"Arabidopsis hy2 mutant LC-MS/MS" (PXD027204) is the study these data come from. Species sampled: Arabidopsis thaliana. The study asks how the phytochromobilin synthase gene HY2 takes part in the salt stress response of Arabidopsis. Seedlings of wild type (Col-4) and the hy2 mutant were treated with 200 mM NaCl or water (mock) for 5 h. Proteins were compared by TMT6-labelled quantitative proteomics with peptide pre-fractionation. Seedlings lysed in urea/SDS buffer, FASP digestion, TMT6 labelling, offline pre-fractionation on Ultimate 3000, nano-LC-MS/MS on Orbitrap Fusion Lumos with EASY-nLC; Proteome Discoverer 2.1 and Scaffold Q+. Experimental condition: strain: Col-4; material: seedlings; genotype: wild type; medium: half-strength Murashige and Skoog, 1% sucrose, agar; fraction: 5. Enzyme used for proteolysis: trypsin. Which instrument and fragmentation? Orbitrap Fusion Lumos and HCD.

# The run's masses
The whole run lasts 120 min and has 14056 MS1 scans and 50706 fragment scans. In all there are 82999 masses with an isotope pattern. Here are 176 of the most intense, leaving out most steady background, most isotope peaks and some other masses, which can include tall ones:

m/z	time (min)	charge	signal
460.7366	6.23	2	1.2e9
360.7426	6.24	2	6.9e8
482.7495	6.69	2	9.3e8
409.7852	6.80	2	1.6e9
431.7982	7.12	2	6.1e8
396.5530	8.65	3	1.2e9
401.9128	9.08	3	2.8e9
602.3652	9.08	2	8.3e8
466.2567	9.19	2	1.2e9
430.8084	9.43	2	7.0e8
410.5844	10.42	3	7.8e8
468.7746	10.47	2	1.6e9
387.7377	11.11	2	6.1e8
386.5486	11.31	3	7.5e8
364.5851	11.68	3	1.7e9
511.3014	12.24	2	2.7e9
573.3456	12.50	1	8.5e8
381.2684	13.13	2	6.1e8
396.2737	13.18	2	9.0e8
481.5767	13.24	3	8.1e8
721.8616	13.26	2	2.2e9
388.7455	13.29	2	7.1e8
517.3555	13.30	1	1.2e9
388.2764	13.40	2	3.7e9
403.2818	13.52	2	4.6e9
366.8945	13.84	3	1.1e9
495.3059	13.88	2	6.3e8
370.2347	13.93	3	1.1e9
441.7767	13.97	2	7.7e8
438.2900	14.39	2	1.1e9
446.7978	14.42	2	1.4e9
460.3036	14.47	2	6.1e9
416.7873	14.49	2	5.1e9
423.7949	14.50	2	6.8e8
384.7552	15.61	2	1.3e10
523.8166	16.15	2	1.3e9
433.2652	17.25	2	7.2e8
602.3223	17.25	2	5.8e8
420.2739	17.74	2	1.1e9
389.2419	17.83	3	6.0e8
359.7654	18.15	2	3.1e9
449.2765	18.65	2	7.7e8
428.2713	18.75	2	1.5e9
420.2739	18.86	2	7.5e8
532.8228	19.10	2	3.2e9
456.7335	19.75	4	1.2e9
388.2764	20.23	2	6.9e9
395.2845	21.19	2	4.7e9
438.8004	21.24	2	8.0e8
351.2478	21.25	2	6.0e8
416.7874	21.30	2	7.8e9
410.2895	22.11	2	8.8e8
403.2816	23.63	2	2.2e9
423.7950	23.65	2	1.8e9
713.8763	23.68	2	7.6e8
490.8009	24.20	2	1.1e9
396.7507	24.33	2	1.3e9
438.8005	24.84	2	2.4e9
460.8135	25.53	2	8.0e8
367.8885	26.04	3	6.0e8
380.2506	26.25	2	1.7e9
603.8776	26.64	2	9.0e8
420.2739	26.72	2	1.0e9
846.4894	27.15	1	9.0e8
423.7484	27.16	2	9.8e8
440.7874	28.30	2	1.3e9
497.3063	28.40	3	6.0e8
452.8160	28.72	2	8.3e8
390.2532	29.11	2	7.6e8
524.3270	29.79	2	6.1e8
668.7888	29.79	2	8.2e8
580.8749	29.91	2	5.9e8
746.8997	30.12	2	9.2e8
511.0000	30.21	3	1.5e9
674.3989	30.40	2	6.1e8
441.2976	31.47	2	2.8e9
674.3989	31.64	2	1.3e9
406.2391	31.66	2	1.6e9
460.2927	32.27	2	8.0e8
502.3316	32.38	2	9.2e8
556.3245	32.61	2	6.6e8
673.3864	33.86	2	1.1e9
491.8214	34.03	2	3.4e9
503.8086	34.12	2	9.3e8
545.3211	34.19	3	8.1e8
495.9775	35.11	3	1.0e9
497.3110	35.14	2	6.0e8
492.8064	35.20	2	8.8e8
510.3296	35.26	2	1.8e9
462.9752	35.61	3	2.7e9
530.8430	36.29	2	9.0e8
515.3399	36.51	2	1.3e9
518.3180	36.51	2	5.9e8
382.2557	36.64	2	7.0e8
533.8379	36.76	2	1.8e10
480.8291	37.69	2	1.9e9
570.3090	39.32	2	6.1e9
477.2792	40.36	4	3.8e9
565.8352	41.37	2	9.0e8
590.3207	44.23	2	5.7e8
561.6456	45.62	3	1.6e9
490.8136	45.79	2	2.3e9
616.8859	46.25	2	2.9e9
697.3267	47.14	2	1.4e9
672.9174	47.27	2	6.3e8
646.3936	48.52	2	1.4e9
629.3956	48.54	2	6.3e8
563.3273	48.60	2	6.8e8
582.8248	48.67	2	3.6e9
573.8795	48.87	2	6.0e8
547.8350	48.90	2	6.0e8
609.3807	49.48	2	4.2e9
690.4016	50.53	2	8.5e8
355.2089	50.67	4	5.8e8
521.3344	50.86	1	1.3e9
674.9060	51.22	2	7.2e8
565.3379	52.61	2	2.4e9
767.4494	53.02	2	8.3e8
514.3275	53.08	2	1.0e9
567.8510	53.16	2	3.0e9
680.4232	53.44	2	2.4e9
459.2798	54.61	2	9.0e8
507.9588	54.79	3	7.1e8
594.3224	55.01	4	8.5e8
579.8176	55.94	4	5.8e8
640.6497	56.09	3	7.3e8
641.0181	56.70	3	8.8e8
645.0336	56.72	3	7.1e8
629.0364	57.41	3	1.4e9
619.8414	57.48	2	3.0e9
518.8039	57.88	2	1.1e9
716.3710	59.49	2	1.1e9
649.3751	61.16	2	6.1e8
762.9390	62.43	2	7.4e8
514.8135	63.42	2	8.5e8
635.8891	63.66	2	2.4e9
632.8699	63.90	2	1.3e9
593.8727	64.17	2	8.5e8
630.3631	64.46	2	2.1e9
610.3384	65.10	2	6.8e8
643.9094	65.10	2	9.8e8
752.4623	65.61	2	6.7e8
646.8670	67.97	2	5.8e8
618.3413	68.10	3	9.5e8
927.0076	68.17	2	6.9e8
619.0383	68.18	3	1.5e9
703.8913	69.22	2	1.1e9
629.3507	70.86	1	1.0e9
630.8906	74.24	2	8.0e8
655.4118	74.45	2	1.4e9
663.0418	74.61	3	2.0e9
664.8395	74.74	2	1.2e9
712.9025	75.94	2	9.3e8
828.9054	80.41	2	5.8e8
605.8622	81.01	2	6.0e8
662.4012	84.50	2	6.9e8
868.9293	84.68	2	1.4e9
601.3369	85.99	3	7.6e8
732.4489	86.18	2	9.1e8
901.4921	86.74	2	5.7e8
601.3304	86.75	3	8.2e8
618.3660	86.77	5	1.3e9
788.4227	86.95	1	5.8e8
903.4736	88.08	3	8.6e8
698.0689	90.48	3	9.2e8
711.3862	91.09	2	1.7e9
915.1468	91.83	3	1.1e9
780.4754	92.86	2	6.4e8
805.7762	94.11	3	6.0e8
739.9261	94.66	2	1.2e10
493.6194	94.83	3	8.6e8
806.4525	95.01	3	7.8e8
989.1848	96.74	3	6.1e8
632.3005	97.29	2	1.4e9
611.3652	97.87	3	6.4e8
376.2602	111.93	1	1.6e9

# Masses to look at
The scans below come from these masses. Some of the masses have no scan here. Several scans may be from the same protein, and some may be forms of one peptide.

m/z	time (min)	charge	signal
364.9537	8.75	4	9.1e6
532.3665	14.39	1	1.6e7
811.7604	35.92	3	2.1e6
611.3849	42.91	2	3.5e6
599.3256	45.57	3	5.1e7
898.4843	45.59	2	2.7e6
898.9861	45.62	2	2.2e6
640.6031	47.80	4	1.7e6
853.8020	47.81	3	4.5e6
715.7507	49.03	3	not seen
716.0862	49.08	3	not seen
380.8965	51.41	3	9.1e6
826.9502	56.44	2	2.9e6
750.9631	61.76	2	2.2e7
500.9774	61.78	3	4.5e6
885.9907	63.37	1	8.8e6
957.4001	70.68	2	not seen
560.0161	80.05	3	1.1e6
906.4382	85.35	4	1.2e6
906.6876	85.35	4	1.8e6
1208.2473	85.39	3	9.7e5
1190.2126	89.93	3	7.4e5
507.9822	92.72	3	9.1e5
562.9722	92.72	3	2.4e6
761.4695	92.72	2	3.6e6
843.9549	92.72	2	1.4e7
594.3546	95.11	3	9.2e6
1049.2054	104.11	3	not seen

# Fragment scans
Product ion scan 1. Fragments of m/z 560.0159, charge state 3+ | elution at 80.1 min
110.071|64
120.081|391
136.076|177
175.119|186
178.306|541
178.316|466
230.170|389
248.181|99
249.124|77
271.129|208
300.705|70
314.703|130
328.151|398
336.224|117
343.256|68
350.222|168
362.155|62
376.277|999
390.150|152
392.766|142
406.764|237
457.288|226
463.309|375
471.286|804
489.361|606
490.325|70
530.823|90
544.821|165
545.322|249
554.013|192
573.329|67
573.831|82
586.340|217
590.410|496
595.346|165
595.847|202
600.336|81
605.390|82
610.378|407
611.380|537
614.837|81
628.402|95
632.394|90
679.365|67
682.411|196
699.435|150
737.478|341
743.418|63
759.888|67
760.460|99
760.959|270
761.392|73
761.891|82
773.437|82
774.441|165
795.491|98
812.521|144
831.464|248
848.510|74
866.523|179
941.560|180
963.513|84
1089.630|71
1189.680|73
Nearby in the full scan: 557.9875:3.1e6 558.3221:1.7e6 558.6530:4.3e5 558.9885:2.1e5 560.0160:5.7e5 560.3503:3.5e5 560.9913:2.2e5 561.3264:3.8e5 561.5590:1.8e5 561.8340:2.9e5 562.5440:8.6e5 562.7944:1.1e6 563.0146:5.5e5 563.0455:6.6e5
Proposed peptides:
1. [+229.1629]-RIEAIEFTIK[+229.1629], 0.99
From: Pyruvate, phosphate dikinase regulatory protein 1, chloroplastic (RP1, O49562) (or a close relative)
Fragment assignments: 376.277 is y1; 489.361 is y2; 590.410 is y3; 737.478 is y4; 866.523 is y5; 628.402 is b3; 314.703 is b3^2+; 699.435 is b4; 350.222 is b4^2+; 812.521 is b5; 406.764 is b5^2+; 941.560 is b6; 471.286 is b6^2+; 544.821 is b7^2+; 1189.680 is b8; 595.346 is b8^2+; 848.510 is y5-18; 682.411 is b4-17; 795.491 is b5-17; 586.340 is b8-18^2+; 554.013 is precursor-18^3+; 249.124 is int(FT); 120.081 is immonium F; 230.170 is intact tag; 595.847 is b8^2+ isotope

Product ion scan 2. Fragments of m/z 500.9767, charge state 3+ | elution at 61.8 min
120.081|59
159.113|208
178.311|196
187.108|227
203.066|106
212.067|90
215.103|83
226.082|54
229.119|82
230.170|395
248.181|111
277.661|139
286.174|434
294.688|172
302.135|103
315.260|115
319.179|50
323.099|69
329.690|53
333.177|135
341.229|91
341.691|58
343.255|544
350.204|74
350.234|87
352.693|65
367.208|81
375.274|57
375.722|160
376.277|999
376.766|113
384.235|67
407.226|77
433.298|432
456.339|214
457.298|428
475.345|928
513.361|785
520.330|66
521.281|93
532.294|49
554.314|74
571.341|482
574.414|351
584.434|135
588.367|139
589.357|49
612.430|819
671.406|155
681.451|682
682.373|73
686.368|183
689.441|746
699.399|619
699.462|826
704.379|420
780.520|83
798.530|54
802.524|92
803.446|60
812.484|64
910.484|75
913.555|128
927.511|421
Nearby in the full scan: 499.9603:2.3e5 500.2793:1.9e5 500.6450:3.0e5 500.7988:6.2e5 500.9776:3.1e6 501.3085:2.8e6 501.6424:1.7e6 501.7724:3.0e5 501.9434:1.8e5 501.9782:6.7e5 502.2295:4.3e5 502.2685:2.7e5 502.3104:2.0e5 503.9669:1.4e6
Proposed peptides:
1. [+229.1629]-LNNQLDVVK[+229.1629], 0.99
From: Ankyrin repeat domain-containing protein 2B (AKR2B, Q29Q26)
Fragment assignments: 376.277 is y1; 475.345 is y2; 574.414 is y3; 689.441 is y4; 802.524 is y5; 343.255 is b1; 457.298 is b2; 571.341 is b3; 699.399 is b4; 812.484 is b5; 927.511 is b6; 913.555 is y6-17; 554.314 is b3-17; 682.373 is b4-17; 910.484 is b6-17; 315.260 is a1; 671.406 is a4; 187.108 is int(DV-28); 215.103 is int(DV); 229.119 is int(LD); 230.170 is intact tag

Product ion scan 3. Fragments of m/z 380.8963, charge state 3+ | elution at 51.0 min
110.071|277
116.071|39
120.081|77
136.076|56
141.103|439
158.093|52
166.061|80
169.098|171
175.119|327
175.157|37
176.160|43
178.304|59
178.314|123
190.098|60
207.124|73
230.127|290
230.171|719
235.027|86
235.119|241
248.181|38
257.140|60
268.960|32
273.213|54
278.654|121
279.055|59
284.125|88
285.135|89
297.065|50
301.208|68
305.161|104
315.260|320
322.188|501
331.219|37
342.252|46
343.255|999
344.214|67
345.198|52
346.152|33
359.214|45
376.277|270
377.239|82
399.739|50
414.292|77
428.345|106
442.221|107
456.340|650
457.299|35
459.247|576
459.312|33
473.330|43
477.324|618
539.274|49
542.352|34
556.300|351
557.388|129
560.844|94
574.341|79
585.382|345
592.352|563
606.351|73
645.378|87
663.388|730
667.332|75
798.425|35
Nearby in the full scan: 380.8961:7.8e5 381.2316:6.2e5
Proposed peptides:
1. [+229.1629]-LLEPHFR, 0.99
From: Linoleate 9S-lipoxygenase 1 (LOX1, Q06327)
Fragment assignments: 175.119 is y1; 322.188 is y2; 459.247 is y3; 230.127 is y3^2+; 556.300 is y4; 278.654 is y4^2+; 798.425 is y6; 343.255 is b1; 456.340 is b2; 585.382 is b3; 158.093 is y1-17; 305.161 is y2-17; 442.221 is y3-17; 539.274 is y4-17; 667.332 is y5-18; 315.260 is a1; 428.345 is a2; 557.388 is a3; 207.124 is int(PH-28); 235.119 is int(PH); 257.140 is int(HF-28); 285.135 is int(HF); 110.071 is immonium H; 120.081 is immonium F; 230.171 is intact tag

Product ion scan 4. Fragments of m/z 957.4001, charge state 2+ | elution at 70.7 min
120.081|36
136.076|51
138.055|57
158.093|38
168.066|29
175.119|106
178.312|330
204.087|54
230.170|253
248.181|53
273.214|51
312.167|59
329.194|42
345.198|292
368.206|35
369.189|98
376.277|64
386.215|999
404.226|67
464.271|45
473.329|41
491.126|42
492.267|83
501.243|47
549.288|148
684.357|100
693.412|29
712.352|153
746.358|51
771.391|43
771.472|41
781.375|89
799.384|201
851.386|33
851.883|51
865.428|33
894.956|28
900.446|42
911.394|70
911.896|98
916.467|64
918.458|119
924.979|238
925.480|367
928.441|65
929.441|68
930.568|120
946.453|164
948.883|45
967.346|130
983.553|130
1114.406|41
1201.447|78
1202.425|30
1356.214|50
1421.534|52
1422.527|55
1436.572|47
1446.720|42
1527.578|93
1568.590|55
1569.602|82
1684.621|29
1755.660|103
Proposed peptides: no confident match

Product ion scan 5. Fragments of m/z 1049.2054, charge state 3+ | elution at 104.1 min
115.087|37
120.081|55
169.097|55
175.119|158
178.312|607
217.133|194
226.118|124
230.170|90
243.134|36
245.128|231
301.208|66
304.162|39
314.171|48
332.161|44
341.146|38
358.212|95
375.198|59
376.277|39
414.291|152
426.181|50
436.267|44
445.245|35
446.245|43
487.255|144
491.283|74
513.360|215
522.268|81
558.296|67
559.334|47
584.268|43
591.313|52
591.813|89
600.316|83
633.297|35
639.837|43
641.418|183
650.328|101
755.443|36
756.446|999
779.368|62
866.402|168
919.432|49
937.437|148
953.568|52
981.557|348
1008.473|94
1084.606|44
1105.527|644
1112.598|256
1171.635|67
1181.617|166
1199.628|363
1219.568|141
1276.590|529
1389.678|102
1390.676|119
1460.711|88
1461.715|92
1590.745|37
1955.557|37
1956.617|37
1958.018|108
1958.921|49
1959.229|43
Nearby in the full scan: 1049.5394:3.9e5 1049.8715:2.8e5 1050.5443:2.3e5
Proposed peptides:
1. [+229.1629]-ALVQDPQMSPFLEALGNPAASEQFAER, 0.99
From: Ankyrin repeat domain-containing protein 2B (AKR2B, Q29Q26)
Fragment assignments: 175.119 is y1; 304.162 is y2; 375.198 is y3; 522.268 is y4; 650.328 is y5; 779.368 is y6; 866.402 is y7; 937.437 is y8; 1008.473 is y9; 1105.527 is y10; 1219.568 is y11; 1276.590 is y12; 1389.678 is y13; 1460.711 is y14; 301.208 is b1; 414.291 is b2; 513.360 is b3; 641.418 is b4; 756.446 is b5; 981.557 is b7; 1112.598 is b8; 1199.628 is b9; 633.297 is y5-17; 919.432 is y8-18; 1181.617 is b9-18; 953.568 is a7; 1084.606 is a8; 1171.635 is a9; 169.097 is int(PA); 217.133 is int(PF-28); 226.118 is int(PQ); 243.134 is int(LE); 245.128 is int(PF); 314.171 is int(LEA); 332.161 is int(SPF); 341.146 is int(QDP); 358.212 is int(PFL); 445.245 is int(SPFL); 487.255 is int(PFLE); 558.296 is int(PFLEA); 584.268 is int(PAASEQ); 120.081 is immonium F; 230.170 is intact tag; 1390.676 is y13 isotope; 1461.715 is y14 isotope

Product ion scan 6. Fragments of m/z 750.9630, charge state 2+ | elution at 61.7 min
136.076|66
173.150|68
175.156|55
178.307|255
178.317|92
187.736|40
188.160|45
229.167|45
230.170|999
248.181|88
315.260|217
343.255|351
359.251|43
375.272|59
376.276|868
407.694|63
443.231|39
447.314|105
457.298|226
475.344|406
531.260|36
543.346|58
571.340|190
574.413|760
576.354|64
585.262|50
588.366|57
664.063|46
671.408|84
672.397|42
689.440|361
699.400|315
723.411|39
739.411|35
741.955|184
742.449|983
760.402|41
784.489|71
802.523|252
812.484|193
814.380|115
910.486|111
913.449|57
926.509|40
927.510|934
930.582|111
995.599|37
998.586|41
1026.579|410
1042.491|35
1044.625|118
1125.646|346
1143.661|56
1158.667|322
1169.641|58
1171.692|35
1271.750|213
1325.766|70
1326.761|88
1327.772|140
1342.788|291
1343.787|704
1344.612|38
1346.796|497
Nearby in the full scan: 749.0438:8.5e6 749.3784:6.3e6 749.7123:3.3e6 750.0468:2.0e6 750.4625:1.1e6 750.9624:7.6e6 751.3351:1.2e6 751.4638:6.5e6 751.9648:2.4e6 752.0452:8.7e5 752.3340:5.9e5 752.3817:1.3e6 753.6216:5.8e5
The same neutral mass as scan 2, in a different charge state and at about the same time. Shared peaks include scan 2's b4, b5, b6, y1, y2, y3, y4 and y5.
Proposed peptides:
1. [+229.1629]-LNNQLDVVK[+229.1629], 0.99
From: Ankyrin repeat domain-containing protein 2B (AKR2B, Q29Q26)
Fragment assignments: 376.276 is y1; 475.344 is y2; 574.413 is y3; 689.440 is y4; 802.523 is y5; 930.582 is y6; 1044.625 is y7; 1158.667 is y8; 343.255 is b1; 457.298 is b2; 571.340 is b3; 699.400 is b4; 812.484 is b5; 927.510 is b6; 1026.579 is b7; 1125.646 is b8; 359.251 is y1-17; 910.486 is b6-17; 315.260 is a1; 543.346 is a3; 671.408 is a4; 784.489 is a5; 998.586 is a7; 741.955 is precursor-18^2+; 742.449 is precursor-17^2+; 230.170 is intact tag

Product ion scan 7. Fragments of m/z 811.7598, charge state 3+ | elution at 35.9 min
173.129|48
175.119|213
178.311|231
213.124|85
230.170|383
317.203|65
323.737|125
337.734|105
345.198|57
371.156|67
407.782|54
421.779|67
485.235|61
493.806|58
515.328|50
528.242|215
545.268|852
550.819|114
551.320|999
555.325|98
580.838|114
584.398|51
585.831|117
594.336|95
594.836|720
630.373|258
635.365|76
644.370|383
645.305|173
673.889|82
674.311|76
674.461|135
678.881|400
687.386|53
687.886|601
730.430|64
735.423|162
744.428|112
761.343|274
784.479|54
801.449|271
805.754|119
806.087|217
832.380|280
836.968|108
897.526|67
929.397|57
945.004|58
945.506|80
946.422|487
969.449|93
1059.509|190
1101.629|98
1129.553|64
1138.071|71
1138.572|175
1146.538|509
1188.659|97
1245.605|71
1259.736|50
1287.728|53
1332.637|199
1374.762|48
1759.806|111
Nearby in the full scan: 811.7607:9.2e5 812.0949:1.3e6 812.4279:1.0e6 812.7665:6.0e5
Proposed peptides:
1. [+229.1629]-SK[+229.1629]PAGSDSVSLNASEPGSER, 0.99
From: Pyruvate, phosphate dikinase regulatory protein 1, chloroplastic (RP1, O49562)
Fragment assignments: 175.119 is y1; 545.268 is y5; 674.311 is y6; 761.343 is y7; 832.380 is y8; 946.422 is y9; 1059.509 is y10; 1146.538 is y11; 1245.605 is y12; 1332.637 is y13; 1759.806 is y18; 317.203 is b1; 674.461 is b2; 337.734 is b2^2+; 421.779 is b4^2+; 493.806 is b6^2+; 1101.629 is b7; 551.320 is b7^2+; 1188.659 is b8; 594.836 is b8^2+; 1287.728 is b9; 644.370 is b9^2+; 1374.762 is b10; 687.886 is b10^2+; 744.428 is b11^2+; 801.449 is b12^2+; 836.968 is b13^2+; 945.004 is b15^2+; 528.242 is y5-17; 929.397 is y9-17; 585.831 is b8-18^2+; 635.365 is b9-18^2+; 678.881 is b10-18^2+; 735.423 is b11-18^2+; 1259.736 is a9; 805.754 is precursor-18^3+; 806.087 is precursor-17^3+; 371.156 is int(SEPG); 230.170 is intact tag; 945.506 is b15^2+ isotope

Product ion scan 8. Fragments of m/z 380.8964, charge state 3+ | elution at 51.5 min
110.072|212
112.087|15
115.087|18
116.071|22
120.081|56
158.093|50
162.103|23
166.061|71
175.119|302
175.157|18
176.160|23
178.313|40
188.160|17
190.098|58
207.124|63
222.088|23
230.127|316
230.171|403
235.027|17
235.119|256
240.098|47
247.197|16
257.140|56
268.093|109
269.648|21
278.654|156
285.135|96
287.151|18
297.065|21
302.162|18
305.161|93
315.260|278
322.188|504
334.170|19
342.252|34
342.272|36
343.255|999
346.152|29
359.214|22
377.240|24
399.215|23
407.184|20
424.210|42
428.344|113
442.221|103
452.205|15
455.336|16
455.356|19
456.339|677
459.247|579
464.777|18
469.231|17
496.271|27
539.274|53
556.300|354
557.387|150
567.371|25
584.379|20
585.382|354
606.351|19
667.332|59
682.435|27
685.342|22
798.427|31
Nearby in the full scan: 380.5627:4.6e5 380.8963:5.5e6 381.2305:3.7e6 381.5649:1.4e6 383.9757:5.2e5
Same precursor as scan 3. The peaks in common include scan 3's b3, y1, y2, y3, y3^2+, y4, y4^2+ and y6.
Proposed peptides:
1. [+229.1629]-LLEPHFR, 0.99
From: Linoleate 9S-lipoxygenase 1 (LOX1, Q06327)
Fragment assignments: 175.119 is y1; 322.188 is y2; 459.247 is y3; 230.127 is y3^2+; 556.300 is y4; 278.654 is y4^2+; 685.342 is y5; 798.427 is y6; 343.255 is b1; 456.339 is b2; 585.382 is b3; 682.435 is b4; 158.093 is y1-17; 305.161 is y2-17; 442.221 is y3-17; 539.274 is y4-17; 667.332 is y5-18; 334.170 is y5-18^2+; 567.371 is b3-18; 315.260 is a1; 428.344 is a2; 557.387 is a3; 207.124 is int(PH-28); 235.119 is int(PH); 257.140 is int(HF-28); 285.135 is int(HF); 110.072 is immonium H; 112.087 is immonium R-17; 120.081 is immonium F; 230.171 is intact tag

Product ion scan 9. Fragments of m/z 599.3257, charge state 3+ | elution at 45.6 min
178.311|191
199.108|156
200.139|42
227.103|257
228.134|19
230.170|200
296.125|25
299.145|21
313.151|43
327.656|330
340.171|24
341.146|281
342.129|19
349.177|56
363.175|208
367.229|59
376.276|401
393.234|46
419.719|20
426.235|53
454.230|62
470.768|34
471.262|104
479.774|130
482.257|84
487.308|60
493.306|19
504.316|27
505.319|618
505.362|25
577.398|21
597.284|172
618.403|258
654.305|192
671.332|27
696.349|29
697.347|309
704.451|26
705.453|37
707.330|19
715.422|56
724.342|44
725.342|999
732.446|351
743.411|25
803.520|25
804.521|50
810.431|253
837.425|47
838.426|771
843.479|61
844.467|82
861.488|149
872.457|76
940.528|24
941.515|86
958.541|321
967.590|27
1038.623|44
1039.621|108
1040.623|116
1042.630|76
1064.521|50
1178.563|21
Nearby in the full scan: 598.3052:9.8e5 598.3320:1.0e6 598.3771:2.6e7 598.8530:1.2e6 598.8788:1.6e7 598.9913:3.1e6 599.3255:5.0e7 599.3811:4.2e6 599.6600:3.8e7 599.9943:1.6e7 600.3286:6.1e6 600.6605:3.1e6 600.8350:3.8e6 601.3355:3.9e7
Proposed peptides:
1. [+229.1629]-HDDGALPENLEK[+229.1629], 0.99
From: Pyruvate, phosphate dikinase regulatory protein 1, chloroplastic (RP1, O49562)
Fragment assignments: 376.276 is y1; 505.319 is y2; 618.403 is y3; 732.446 is y4; 861.488 is y5; 958.541 is y6; 479.774 is y6^2+; 367.229 is b1; 482.257 is b2; 597.284 is b3; 299.145 is b3^2+; 654.305 is b4; 327.656 is b4^2+; 725.342 is b5; 363.175 is b5^2+; 838.426 is b6; 419.719 is b6^2+; 1064.521 is b8; 1178.563 is b9; 487.308 is y2-18; 715.422 is y4-17; 843.479 is y5-18; 844.467 is y5-17; 940.528 is y6-18; 941.515 is y6-17; 470.768 is y6-18^2+; 471.262 is y6-17^2+; 707.330 is b5-18; 697.347 is a5; 810.431 is a6; 199.108 is int(PE-28); 200.139 is int(NL-28); 227.103 is int(PE); 228.134 is int(NL); 341.146 is int(PEN); 454.230 is int(LPEN); 230.170 is intact tag

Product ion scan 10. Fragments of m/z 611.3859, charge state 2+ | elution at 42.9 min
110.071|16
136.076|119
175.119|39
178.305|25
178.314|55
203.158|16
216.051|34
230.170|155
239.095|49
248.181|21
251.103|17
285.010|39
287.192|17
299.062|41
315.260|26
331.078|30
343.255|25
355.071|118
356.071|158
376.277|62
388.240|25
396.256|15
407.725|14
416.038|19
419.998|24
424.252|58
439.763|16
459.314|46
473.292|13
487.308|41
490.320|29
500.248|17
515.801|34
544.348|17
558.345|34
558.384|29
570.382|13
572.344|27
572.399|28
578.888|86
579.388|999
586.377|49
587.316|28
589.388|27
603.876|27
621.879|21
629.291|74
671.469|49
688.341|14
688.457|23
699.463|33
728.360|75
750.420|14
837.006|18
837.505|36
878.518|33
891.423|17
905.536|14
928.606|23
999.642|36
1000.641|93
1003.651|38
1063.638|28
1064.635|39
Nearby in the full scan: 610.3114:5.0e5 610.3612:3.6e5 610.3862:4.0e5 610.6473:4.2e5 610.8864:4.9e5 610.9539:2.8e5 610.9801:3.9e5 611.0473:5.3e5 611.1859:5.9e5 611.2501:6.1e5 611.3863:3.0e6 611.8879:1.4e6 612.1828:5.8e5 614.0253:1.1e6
Proposed peptides:
1. [+229.1629]-GTVVLM[+15.9949]K[+229.1629], 0.90
From: Linoleate 9S-lipoxygenase 1 (LOX1, Q06327)
Fragment assignments: 376.277 is y1; 287.192 is b1; 388.240 is b2; 487.308 is b3; 586.377 is b4; 699.463 is b5; 572.399 is y3-64; 459.314 is a3; 558.384 is a4; 671.469 is a5; 579.388 is precursor-64^2+; 230.170 is intact tag

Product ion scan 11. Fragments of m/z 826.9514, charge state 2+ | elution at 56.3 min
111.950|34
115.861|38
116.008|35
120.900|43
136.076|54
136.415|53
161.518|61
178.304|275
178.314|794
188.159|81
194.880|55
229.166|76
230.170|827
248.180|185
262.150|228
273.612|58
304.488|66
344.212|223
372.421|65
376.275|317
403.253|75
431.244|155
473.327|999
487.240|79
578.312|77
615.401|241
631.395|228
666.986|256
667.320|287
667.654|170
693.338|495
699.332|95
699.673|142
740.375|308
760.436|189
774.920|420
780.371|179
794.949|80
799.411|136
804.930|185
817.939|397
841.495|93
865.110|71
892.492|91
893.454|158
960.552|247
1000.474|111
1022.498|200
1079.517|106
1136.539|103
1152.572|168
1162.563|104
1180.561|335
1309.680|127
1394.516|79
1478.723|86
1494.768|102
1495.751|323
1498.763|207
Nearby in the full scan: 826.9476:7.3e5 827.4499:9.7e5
Proposed peptides:
1. [+229.1629]-NSFDSLEGTPK[+229.1629], 0.99
From: Receptor-like protein 54 (RLP54, F4KHA2)
Fragment assignments: 376.275 is y1; 473.327 is y2; 631.395 is y4; 760.436 is y5; 960.552 is y7; 1309.680 is y10; 344.212 is b1; 431.244 is b2; 578.312 is b3; 693.338 is b4; 780.371 is b5; 893.454 is b6; 1022.498 is b7; 1079.517 is b8; 1180.561 is b9; 1162.563 is b9-18; 403.253 is a2; 1152.572 is a9; 817.939 is precursor-18^2+; 230.170 is intact tag

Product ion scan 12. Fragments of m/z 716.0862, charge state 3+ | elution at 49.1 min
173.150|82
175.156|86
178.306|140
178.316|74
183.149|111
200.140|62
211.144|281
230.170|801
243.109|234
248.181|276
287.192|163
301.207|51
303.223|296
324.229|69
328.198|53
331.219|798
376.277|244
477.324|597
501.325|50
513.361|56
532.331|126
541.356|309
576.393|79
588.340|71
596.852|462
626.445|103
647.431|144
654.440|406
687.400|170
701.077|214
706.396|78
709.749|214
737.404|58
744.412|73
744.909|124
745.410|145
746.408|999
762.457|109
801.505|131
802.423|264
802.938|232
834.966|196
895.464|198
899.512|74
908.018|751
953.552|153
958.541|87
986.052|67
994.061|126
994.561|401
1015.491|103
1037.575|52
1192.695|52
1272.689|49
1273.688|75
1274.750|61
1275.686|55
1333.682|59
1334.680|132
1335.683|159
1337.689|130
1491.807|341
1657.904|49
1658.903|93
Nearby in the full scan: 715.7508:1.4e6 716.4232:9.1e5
Proposed peptides:
1. [+229.1629]-TPLIPSDEK[+229.1629]NDTK[+229.1629] picked at isotope +1, 0.99
From: Ankyrin repeat domain-containing protein 2B (AKR2B, Q29Q26)
Fragment assignments: 376.277 is y1; 477.324 is y2; 706.396 is y4; 532.331 is y5^2+; 1192.695 is y6; 596.852 is y6^2+; 1491.807 is y9; 746.408 is y9^2+; 908.018 is y12^2+; 331.219 is b1; 541.356 is b3; 654.440 is b4; 953.552 is b7; 834.966 is b11^2+; 588.340 is y6-17^2+; 737.404 is y9-18^2+; 899.512 is y12-17^2+; 303.223 is a1; 513.361 is a3; 626.445 is a4; 709.749 is precursor-18^3+; 183.149 is int(PL-28); 211.144 is int(PL); 324.229 is int(PLI); 230.170 is intact tag

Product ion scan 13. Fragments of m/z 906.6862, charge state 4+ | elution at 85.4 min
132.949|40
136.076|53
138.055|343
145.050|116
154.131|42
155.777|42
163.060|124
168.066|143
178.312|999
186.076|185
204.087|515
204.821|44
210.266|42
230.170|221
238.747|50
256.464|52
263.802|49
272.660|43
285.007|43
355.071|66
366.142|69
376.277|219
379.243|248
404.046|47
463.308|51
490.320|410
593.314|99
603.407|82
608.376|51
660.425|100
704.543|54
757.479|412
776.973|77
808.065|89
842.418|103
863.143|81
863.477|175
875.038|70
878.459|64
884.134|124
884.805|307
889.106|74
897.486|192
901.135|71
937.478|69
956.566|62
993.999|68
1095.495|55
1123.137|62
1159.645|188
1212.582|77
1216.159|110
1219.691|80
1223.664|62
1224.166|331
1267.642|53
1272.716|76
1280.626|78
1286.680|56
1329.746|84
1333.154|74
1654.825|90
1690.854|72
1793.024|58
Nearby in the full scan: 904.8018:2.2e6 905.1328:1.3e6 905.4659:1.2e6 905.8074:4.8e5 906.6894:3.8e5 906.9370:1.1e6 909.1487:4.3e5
Proposed peptides:
1. [+229.1629]-LLN[+1378.4757]LSGEIGC[+57.0215]SNPGINK[+229.1629] picked at isotope +1, 0.90
From: Nicastrin (At3g52640/At3g52650, Q8GUM5)
Fragment assignments: 376.277 is y1; 490.320 is y2; 603.407 is y3; 660.425 is y4; 757.479 is y5; 379.243 is y5^2+; 956.566 is b7; 138.055 is oxonium HexNAc fragment; 168.066 is oxonium HexNAc-2H2O; 186.076 is oxonium HexNAc-H2O; 204.087 is oxonium HexNAc; 366.142 is oxonium HexHexNAc; 884.134 is Y2^3+; 1224.166 is Y1^2+; 230.170 is intact tag

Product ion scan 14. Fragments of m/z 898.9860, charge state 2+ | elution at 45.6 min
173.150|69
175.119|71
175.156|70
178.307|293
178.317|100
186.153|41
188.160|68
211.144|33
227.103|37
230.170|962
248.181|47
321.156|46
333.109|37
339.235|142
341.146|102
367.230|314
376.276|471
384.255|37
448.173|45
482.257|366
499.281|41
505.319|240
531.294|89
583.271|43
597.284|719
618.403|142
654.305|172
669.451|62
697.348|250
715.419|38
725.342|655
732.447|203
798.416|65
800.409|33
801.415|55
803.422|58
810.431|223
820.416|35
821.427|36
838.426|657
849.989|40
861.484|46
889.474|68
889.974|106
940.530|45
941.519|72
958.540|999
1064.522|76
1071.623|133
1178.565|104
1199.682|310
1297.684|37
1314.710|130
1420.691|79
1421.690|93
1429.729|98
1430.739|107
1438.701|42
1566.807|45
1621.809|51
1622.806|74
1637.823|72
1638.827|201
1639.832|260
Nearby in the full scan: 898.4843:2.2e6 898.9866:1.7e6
Proposed peptides:
1. [+229.1629]-HDDGALPENLEK[+229.1629] picked at isotope +1, 0.99
From: Pyruvate, phosphate dikinase regulatory protein 1, chloroplastic (RP1, O49562)
Fragment assignments: 376.276 is y1; 505.319 is y2; 618.403 is y3; 732.447 is y4; 861.484 is y5; 958.540 is y6; 1071.623 is y7; 1199.682 is y9; 1314.710 is y10; 1429.729 is y11; 367.230 is b1; 482.257 is b2; 597.284 is b3; 654.305 is b4; 725.342 is b5; 838.426 is b6; 1064.522 is b8; 1178.565 is b9; 1420.691 is b11; 715.419 is y4-17; 940.530 is y6-18; 941.519 is y6-17; 1297.684 is y10-17; 820.416 is b6-18; 339.235 is a1; 697.348 is a5; 810.431 is a6; 889.474 is precursor-18^2+; 889.974 is precursor-17^2+; 211.144 is int(LP); 227.103 is int(PE); 341.146 is int(PEN); 583.271 is int(PENLE); 230.170 is intact tag; 1421.690 is b11 isotope; 1430.739 is y11 isotope

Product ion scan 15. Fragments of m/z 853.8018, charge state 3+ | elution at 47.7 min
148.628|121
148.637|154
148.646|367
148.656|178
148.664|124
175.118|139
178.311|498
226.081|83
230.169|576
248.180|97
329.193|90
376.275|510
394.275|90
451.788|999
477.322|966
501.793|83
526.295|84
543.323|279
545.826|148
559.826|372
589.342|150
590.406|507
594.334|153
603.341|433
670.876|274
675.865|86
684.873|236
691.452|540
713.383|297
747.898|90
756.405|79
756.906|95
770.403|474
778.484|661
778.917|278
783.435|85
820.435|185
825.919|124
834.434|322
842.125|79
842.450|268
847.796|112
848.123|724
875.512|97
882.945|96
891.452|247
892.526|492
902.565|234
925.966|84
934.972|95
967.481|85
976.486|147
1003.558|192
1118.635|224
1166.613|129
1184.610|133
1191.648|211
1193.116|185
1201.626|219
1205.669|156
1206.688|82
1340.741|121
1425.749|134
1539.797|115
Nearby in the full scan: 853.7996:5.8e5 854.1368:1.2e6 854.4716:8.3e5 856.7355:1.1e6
Proposed peptides:
1. [+229.1629]-SK[+229.1629]LDSESYGNQNSTITK[+229.1629], 0.99
From: Linoleate 9S-lipoxygenase 1 (LOX1, Q06327)
Fragment assignments: 376.275 is y1; 477.322 is y2; 590.406 is y3; 691.452 is y4; 778.484 is y5; 892.526 is y6; 1191.648 is y9; 394.275 is b3^2+; 902.565 is b4; 451.788 is b4^2+; 1118.635 is b6; 559.826 is b6^2+; 1205.669 is b7; 603.341 is b7^2+; 684.873 is b8^2+; 1425.749 is b9; 713.383 is b9^2+; 1539.797 is b10; 770.403 is b10^2+; 834.434 is b11^2+; 891.452 is b12^2+; 934.972 is b13^2+; 1003.558 is y7-17; 501.793 is y7-18^2+; 594.334 is b7-18^2+; 675.865 is b8-18^2+; 825.919 is b11-17^2+; 882.945 is b12-17^2+; 925.966 is b13-18^2+; 976.486 is b14-18^2+; 847.796 is precursor-18^3+; 848.123 is precursor-17^3+; 230.169 is intact tag

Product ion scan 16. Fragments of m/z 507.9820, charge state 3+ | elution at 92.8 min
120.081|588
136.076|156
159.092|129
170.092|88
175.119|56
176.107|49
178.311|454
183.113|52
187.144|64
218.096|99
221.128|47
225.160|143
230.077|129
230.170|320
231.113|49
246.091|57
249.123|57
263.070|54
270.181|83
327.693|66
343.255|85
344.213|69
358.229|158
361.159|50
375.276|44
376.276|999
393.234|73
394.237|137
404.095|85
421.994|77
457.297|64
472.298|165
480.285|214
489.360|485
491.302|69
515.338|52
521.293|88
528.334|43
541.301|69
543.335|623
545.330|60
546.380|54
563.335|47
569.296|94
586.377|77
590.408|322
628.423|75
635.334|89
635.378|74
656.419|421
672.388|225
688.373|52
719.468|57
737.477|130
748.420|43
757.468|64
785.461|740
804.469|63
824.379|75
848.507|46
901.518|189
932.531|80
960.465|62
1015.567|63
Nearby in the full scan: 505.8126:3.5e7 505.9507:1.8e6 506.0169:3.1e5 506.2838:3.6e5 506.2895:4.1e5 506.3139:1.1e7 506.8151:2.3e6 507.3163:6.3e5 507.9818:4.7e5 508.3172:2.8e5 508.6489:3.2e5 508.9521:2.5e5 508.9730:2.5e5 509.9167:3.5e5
Compared with scan 1, the neutral mass is about 156.10 Da lighter. Shared peaks include that scan's y1, y2, y3 and y4. Shifted by that mass: that scan's b3 to 472.298 (b2 here), b4 to 543.335 (b3 here), b5 to 656.419 (b4 here), b6 to 785.461 (b5 here).
Proposed peptides:
1. [+229.1629]-IEAIEFTIK[+229.1629], 0.99
From: Pyruvate, phosphate dikinase regulatory protein 1, chloroplastic (RP1, O49562) (or a close relative)
Fragment assignments: 376.276 is y1; 489.360 is y2; 590.408 is y3; 737.477 is y4; 343.255 is b1; 472.298 is b2; 543.335 is b3; 656.419 is b4; 785.461 is b5; 932.531 is b6; 719.468 is y4-18; 848.507 is y5-18; 1015.567 is b7-18; 515.338 is a3; 628.423 is a4; 757.468 is a5; 221.128 is int(FT-28); 231.113 is int(FT-18); 249.123 is int(FT); 120.081 is immonium F; 230.170 is intact tag

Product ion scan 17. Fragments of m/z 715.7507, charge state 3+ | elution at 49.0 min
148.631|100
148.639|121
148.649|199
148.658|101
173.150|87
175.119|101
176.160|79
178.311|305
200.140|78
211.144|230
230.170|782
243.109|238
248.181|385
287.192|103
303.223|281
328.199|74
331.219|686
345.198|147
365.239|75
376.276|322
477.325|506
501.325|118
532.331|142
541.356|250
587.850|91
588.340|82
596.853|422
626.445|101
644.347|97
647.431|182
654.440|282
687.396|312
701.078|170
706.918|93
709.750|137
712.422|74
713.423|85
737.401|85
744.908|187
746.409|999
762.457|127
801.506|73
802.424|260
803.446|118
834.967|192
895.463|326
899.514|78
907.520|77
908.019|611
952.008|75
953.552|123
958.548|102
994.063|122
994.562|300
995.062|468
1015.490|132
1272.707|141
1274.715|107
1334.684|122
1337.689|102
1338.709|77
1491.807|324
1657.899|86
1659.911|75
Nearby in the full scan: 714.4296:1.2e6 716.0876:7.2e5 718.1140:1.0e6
Proposed peptides:
1. [+229.1629]-TPLIPSDEK[+229.1629]NDTK[+229.1629], 0.99
From: Ankyrin repeat domain-containing protein 2B (AKR2B, Q29Q26)
Fragment assignments: 376.276 is y1; 477.325 is y2; 532.331 is y5^2+; 596.853 is y6^2+; 1491.807 is y9; 746.409 is y9^2+; 908.019 is y12^2+; 331.219 is b1; 541.356 is b3; 654.440 is b4; 953.552 is b7; 834.967 is b11^2+; 587.850 is y6-18^2+; 588.340 is y6-17^2+; 737.401 is y9-18^2+; 899.514 is y12-17^2+; 303.223 is a1; 626.445 is a4; 709.750 is precursor-18^3+; 211.144 is int(PL); 230.170 is intact tag

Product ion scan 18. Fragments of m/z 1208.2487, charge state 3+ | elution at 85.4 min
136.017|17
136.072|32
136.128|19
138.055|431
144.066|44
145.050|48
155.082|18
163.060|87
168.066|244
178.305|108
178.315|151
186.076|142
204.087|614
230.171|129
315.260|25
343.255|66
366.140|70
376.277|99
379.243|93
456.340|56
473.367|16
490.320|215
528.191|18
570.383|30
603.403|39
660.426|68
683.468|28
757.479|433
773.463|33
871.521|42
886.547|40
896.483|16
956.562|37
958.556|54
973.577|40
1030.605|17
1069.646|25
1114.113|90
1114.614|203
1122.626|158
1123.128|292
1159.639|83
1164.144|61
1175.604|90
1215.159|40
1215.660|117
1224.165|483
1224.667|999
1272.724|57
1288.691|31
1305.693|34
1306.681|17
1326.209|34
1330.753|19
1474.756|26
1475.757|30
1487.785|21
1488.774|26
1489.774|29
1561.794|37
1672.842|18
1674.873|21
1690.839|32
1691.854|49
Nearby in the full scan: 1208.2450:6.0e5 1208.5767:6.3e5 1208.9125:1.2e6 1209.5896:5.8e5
Proposed peptides:
1. [+229.1629]-LLN[+1378.4757]LSGEIGC[+57.0215]SNPGINK[+229.1629], 0.90
From: Nicastrin (At3g52640/At3g52650, Q8GUM5)
Fragment assignments: 376.277 is y1; 490.320 is y2; 603.403 is y3; 660.426 is y4; 757.479 is y5; 379.243 is y5^2+; 871.521 is y6; 958.556 is y7; 1175.604 is y9; 1288.691 is y10; 1474.756 is y12; 1561.794 is y13; 1674.873 is y14; 343.255 is b1; 456.340 is b2; 570.383 is b3; 683.468 is b4; 956.562 is b7; 1069.646 is b8; 1487.785 is b12; 315.260 is a1; 138.055 is oxonium HexNAc fragment; 144.066 is oxonium HexNAc fragment; 168.066 is oxonium HexNAc-2H2O; 186.076 is oxonium HexNAc-H2O; 204.087 is oxonium HexNAc; 366.140 is oxonium HexHexNAc; 528.191 is oxonium Hex2HexNAc; 1122.626 is Y0^2+; 1224.165 is Y1^2+; 155.082 is int(PG); 230.171 is intact tag; 1123.128 is Y0^2+ isotope; 1224.667 is Y1^2+ isotope; 1475.757 is y12 isotope

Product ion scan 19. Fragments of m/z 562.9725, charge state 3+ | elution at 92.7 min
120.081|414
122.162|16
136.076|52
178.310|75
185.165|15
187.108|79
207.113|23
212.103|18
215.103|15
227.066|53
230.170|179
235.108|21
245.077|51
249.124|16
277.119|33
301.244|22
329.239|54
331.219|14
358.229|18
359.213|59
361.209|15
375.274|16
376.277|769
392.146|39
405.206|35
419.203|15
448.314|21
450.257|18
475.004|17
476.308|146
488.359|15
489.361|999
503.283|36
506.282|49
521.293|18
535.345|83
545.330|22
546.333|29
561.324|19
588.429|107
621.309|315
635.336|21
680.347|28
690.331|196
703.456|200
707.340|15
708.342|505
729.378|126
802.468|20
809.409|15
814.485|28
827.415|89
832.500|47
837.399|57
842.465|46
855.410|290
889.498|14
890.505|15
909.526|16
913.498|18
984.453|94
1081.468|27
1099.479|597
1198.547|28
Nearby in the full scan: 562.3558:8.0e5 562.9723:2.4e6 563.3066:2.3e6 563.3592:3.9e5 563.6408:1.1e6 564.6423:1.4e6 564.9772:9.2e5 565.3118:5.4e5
Proposed peptides:
1. [+229.1629]-EFDSFEDVLK[+229.1629], 0.99
From: Linoleate 9S-lipoxygenase 1 (LOX1, Q06327)
Fragment assignments: 376.277 is y1; 489.361 is y2; 588.429 is y3; 703.456 is y4; 832.500 is y5; 359.213 is b1; 506.282 is b2; 621.309 is b3; 708.342 is b4; 855.410 is b5; 984.453 is b6; 1099.479 is b7; 1198.547 is b8; 814.485 is y5-18; 690.331 is b4-18; 837.399 is b5-18; 1081.468 is b7-18; 331.219 is a1; 680.347 is a4; 827.415 is a5; 187.108 is int(DV-28); 207.113 is int(SF-28); 215.103 is int(DV); 227.066 is int(ED-18); 235.108 is int(SF); 245.077 is int(ED); 249.124 is int(FE-28); 277.119 is int(FE); 392.146 is int(FED); 120.081 is immonium F; 230.170 is intact tag

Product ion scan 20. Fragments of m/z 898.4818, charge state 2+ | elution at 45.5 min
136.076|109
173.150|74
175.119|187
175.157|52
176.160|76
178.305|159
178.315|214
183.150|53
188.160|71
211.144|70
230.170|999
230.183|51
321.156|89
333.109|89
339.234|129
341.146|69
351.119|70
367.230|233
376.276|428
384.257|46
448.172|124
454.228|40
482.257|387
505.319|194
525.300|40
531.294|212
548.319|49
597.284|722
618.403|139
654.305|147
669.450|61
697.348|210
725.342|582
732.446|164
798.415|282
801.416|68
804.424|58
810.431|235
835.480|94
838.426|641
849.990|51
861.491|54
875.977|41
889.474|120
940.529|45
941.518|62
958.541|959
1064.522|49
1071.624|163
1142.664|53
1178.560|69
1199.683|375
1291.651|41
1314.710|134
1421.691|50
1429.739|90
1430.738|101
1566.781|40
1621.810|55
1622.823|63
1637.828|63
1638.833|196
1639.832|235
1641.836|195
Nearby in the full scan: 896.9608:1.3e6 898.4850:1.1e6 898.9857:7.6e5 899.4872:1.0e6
The same neutral mass as scan 9, in a different charge state and at about the same time. Recurring here: scan 9's b8, b9, y1, y2, y3, y4, y5 and y6.
Proposed peptides:
1. [+229.1629]-HDDGALPENLEK[+229.1629], 0.99
From: Pyruvate, phosphate dikinase regulatory protein 1, chloroplastic (RP1, O49562)
Fragment assignments: 376.276 is y1; 505.319 is y2; 618.403 is y3; 732.446 is y4; 861.491 is y5; 958.541 is y6; 1071.624 is y7; 1142.664 is y8; 1199.683 is y9; 1314.710 is y10; 1429.739 is y11; 367.230 is b1; 482.257 is b2; 597.284 is b3; 654.305 is b4; 725.342 is b5; 838.426 is b6; 1064.522 is b8; 1178.560 is b9; 1291.651 is b10; 940.529 is y6-18; 941.518 is y6-17; 339.234 is a1; 697.348 is a5; 810.431 is a6; 889.474 is precursor-18^2+; 183.150 is int(LP-28); 211.144 is int(LP); 341.146 is int(PEN); 454.228 is int(LPEN); 230.170 is intact tag; 1430.738 is y11 isotope

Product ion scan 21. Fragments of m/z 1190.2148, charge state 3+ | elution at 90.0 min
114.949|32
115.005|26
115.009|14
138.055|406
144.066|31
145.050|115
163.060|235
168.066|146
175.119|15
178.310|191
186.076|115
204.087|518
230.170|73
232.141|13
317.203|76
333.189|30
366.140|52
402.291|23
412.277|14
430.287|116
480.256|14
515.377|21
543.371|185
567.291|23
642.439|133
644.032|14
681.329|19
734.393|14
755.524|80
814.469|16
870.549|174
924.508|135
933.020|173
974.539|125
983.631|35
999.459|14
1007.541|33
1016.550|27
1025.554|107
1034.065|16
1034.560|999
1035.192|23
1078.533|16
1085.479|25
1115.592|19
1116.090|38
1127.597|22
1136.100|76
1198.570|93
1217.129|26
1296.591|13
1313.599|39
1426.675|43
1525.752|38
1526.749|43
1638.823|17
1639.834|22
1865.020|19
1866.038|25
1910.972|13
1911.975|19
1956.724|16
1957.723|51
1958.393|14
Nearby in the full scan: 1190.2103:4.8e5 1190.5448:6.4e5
Proposed peptides:
1. [+229.1629]-SLIVLDLSN[+1702.5813]NSFTGR picked at isotope +1, 0.90
From: Receptor-like protein 54 (RLP54, F4KHA2)
Fragment assignments: 175.119 is y1; 232.141 is y2; 333.189 is y3; 480.256 is y4; 567.291 is y5; 681.329 is y6; 317.203 is b1; 430.287 is b2; 543.371 is b3; 642.439 is b4; 755.524 is b5; 870.549 is b6; 983.631 is b7; 412.277 is b2-18; 402.291 is a2; 515.377 is a3; 138.055 is oxonium HexNAc fragment; 144.066 is oxonium HexNAc fragment; 168.066 is oxonium HexNAc-2H2O; 186.076 is oxonium HexNAc-H2O; 204.087 is oxonium HexNAc; 366.140 is oxonium HexHexNAc; 933.020 is Y0^2+; 1034.560 is Y1^2+; 1136.100 is Y2^2+; 1217.129 is Y3^2+; 1865.020 is Y0; 230.170 is intact tag; 1866.038 is Y0 isotope

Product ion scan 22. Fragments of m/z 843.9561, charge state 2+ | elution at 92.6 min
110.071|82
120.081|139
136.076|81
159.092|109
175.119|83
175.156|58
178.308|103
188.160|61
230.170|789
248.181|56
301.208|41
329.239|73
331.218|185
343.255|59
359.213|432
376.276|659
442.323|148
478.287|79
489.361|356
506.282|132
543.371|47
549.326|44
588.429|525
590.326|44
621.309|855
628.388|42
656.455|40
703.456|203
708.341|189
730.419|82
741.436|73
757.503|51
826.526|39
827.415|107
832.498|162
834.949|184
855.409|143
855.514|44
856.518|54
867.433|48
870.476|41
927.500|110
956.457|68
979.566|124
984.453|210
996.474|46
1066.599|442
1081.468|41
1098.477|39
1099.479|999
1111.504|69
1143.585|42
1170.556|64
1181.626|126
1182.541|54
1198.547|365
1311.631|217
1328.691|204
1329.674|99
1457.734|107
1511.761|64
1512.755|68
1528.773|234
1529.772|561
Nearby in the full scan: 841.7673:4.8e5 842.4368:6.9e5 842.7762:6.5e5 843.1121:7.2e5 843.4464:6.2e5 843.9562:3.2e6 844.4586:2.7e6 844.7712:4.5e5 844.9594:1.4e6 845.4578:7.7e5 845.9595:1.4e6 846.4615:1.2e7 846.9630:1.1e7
The same neutral mass as scan 19, at another charge and at about the same time. The peaks in common include that scan's b6, b7, b8, y1, y2, y3, y4 and y5.
Proposed peptides:
1. [+229.1629]-EFDSFEDVLK[+229.1629], 0.99
From: Linoleate 9S-lipoxygenase 1 (LOX1, Q06327)
Fragment assignments: 376.276 is y1; 489.361 is y2; 588.429 is y3; 703.456 is y4; 832.498 is y5; 979.566 is y6; 1066.599 is y7; 1181.626 is y8; 1328.691 is y9; 359.213 is b1; 506.282 is b2; 621.309 is b3; 708.341 is b4; 855.409 is b5; 984.453 is b6; 1099.479 is b7; 1198.547 is b8; 1311.631 is b9; 1081.468 is b7-18; 331.218 is a1; 478.287 is a2; 827.415 is a5; 956.457 is a6; 1170.556 is a8; 834.949 is precursor-18^2+; 120.081 is immonium F; 230.170 is intact tag

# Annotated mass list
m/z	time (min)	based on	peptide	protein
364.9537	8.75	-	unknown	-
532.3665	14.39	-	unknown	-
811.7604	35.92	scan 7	[+229.1629]-SK[+229.1629]PAGSDSVSLNASEPGSER	RP1
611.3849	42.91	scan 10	[+229.1629]-GTVVLM[+15.9949]K[+229.1629]	LOX1
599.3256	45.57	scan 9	[+229.1629]-HDDGALPENLEK[+229.1629]	RP1
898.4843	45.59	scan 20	[+229.1629]-HDDGALPENLEK[+229.1629]	RP1
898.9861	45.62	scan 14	[+229.1629]-HDDGALPENLEK[+229.1629] picked at isotope +1	RP1
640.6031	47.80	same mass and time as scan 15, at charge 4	[+229.1629]-SK[+229.1629]LDSESYGNQNSTITK[+229.1629]	LOX1
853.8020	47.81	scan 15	[+229.1629]-SK[+229.1629]LDSESYGNQNSTITK[+229.1629]	LOX1
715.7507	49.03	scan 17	[+229.1629]-TPLIPSDEK[+229.1629]NDTK[+229.1629]	AKR2B
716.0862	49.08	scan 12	[+229.1629]-TPLIPSDEK[+229.1629]NDTK[+229.1629] picked at isotope +1	AKR2B
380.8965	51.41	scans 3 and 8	[+229.1629]-LLEPHFR	LOX1
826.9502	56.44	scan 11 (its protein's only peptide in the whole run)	[+229.1629]-NSFDSLEGTPK[+229.1629]	RLP54 (rests on one peptide)
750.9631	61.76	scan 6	[+229.1629]-LNNQLDVVK[+229.1629]	AKR2B
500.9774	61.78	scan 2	[+229.1629]-LNNQLDVVK[+229.1629]	AKR2B
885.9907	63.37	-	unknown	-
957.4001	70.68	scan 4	unknown	-
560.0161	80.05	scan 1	[+229.1629]-RIEAIEFTIK[+229.1629]	RP1 (or a close relative)
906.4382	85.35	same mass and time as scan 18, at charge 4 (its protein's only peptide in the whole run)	[+229.1629]-LLN[+1378.4757]LSGEIGC[+57.0215]SNPGINK[+229.1629]	At3g52640/At3g52650 (rests on one peptide)
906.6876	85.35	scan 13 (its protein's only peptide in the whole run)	[+229.1629]-LLN[+1378.4757]LSGEIGC[+57.0215]SNPGINK[+229.1629] picked at isotope +1	At3g52640/At3g52650 (rests on one peptide)
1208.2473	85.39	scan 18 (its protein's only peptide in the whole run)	[+229.1629]-LLN[+1378.4757]LSGEIGC[+57.0215]SNPGINK[+229.1629]	At3g52640/At3g52650 (rests on one peptide)
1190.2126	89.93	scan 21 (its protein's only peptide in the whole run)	[+229.1629]-SLIVLDLSN[+1702.5813]NSFTGR picked at isotope +1	RLP54 (rests on one peptide)
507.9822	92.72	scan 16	[+229.1629]-IEAIEFTIK[+229.1629]	RP1 (or a close relative)
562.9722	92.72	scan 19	[+229.1629]-EFDSFEDVLK[+229.1629]	LOX1
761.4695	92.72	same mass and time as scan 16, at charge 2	[+229.1629]-IEAIEFTIK[+229.1629]	RP1 (or a close relative)
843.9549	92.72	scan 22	[+229.1629]-EFDSFEDVLK[+229.1629]	LOX1
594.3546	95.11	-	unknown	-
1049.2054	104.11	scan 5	[+229.1629]-ALVQDPQMSPFLEALGNPAASEQFAER	AKR2B

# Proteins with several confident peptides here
- Scans 1, 7, 9, 14, 16 and 20: 4 peptides of Pyruvate, phosphate dikinase regulatory protein 1, chloroplastic (RP1, O49562). These scans cover residues 24-43 and 241-262 of its 403 residues. 2 of the peptides could also come from a close relative.
- Scans 2, 5, 6, 12 and 17: 3 peptides of Ankyrin repeat domain-containing protein 2B (AKR2B, Q29Q26). These scans cover residues 8-20, 129-155 and 328-336 of its 344 residues.
- Scans 3, 8, 10, 15, 19 and 22: 4 peptides of Linoleate 9S-lipoxygenase 1 (LOX1, Q06327). These scans cover residues 23-29, 298-307, 389-405 and 547-553 of its 859 residues.
- Scans 11 and 21: 2 peptides of Receptor-like protein 54 (RLP54, F4KHA2). These scans cover residues 360-370 and 639-653 of its 792 residues.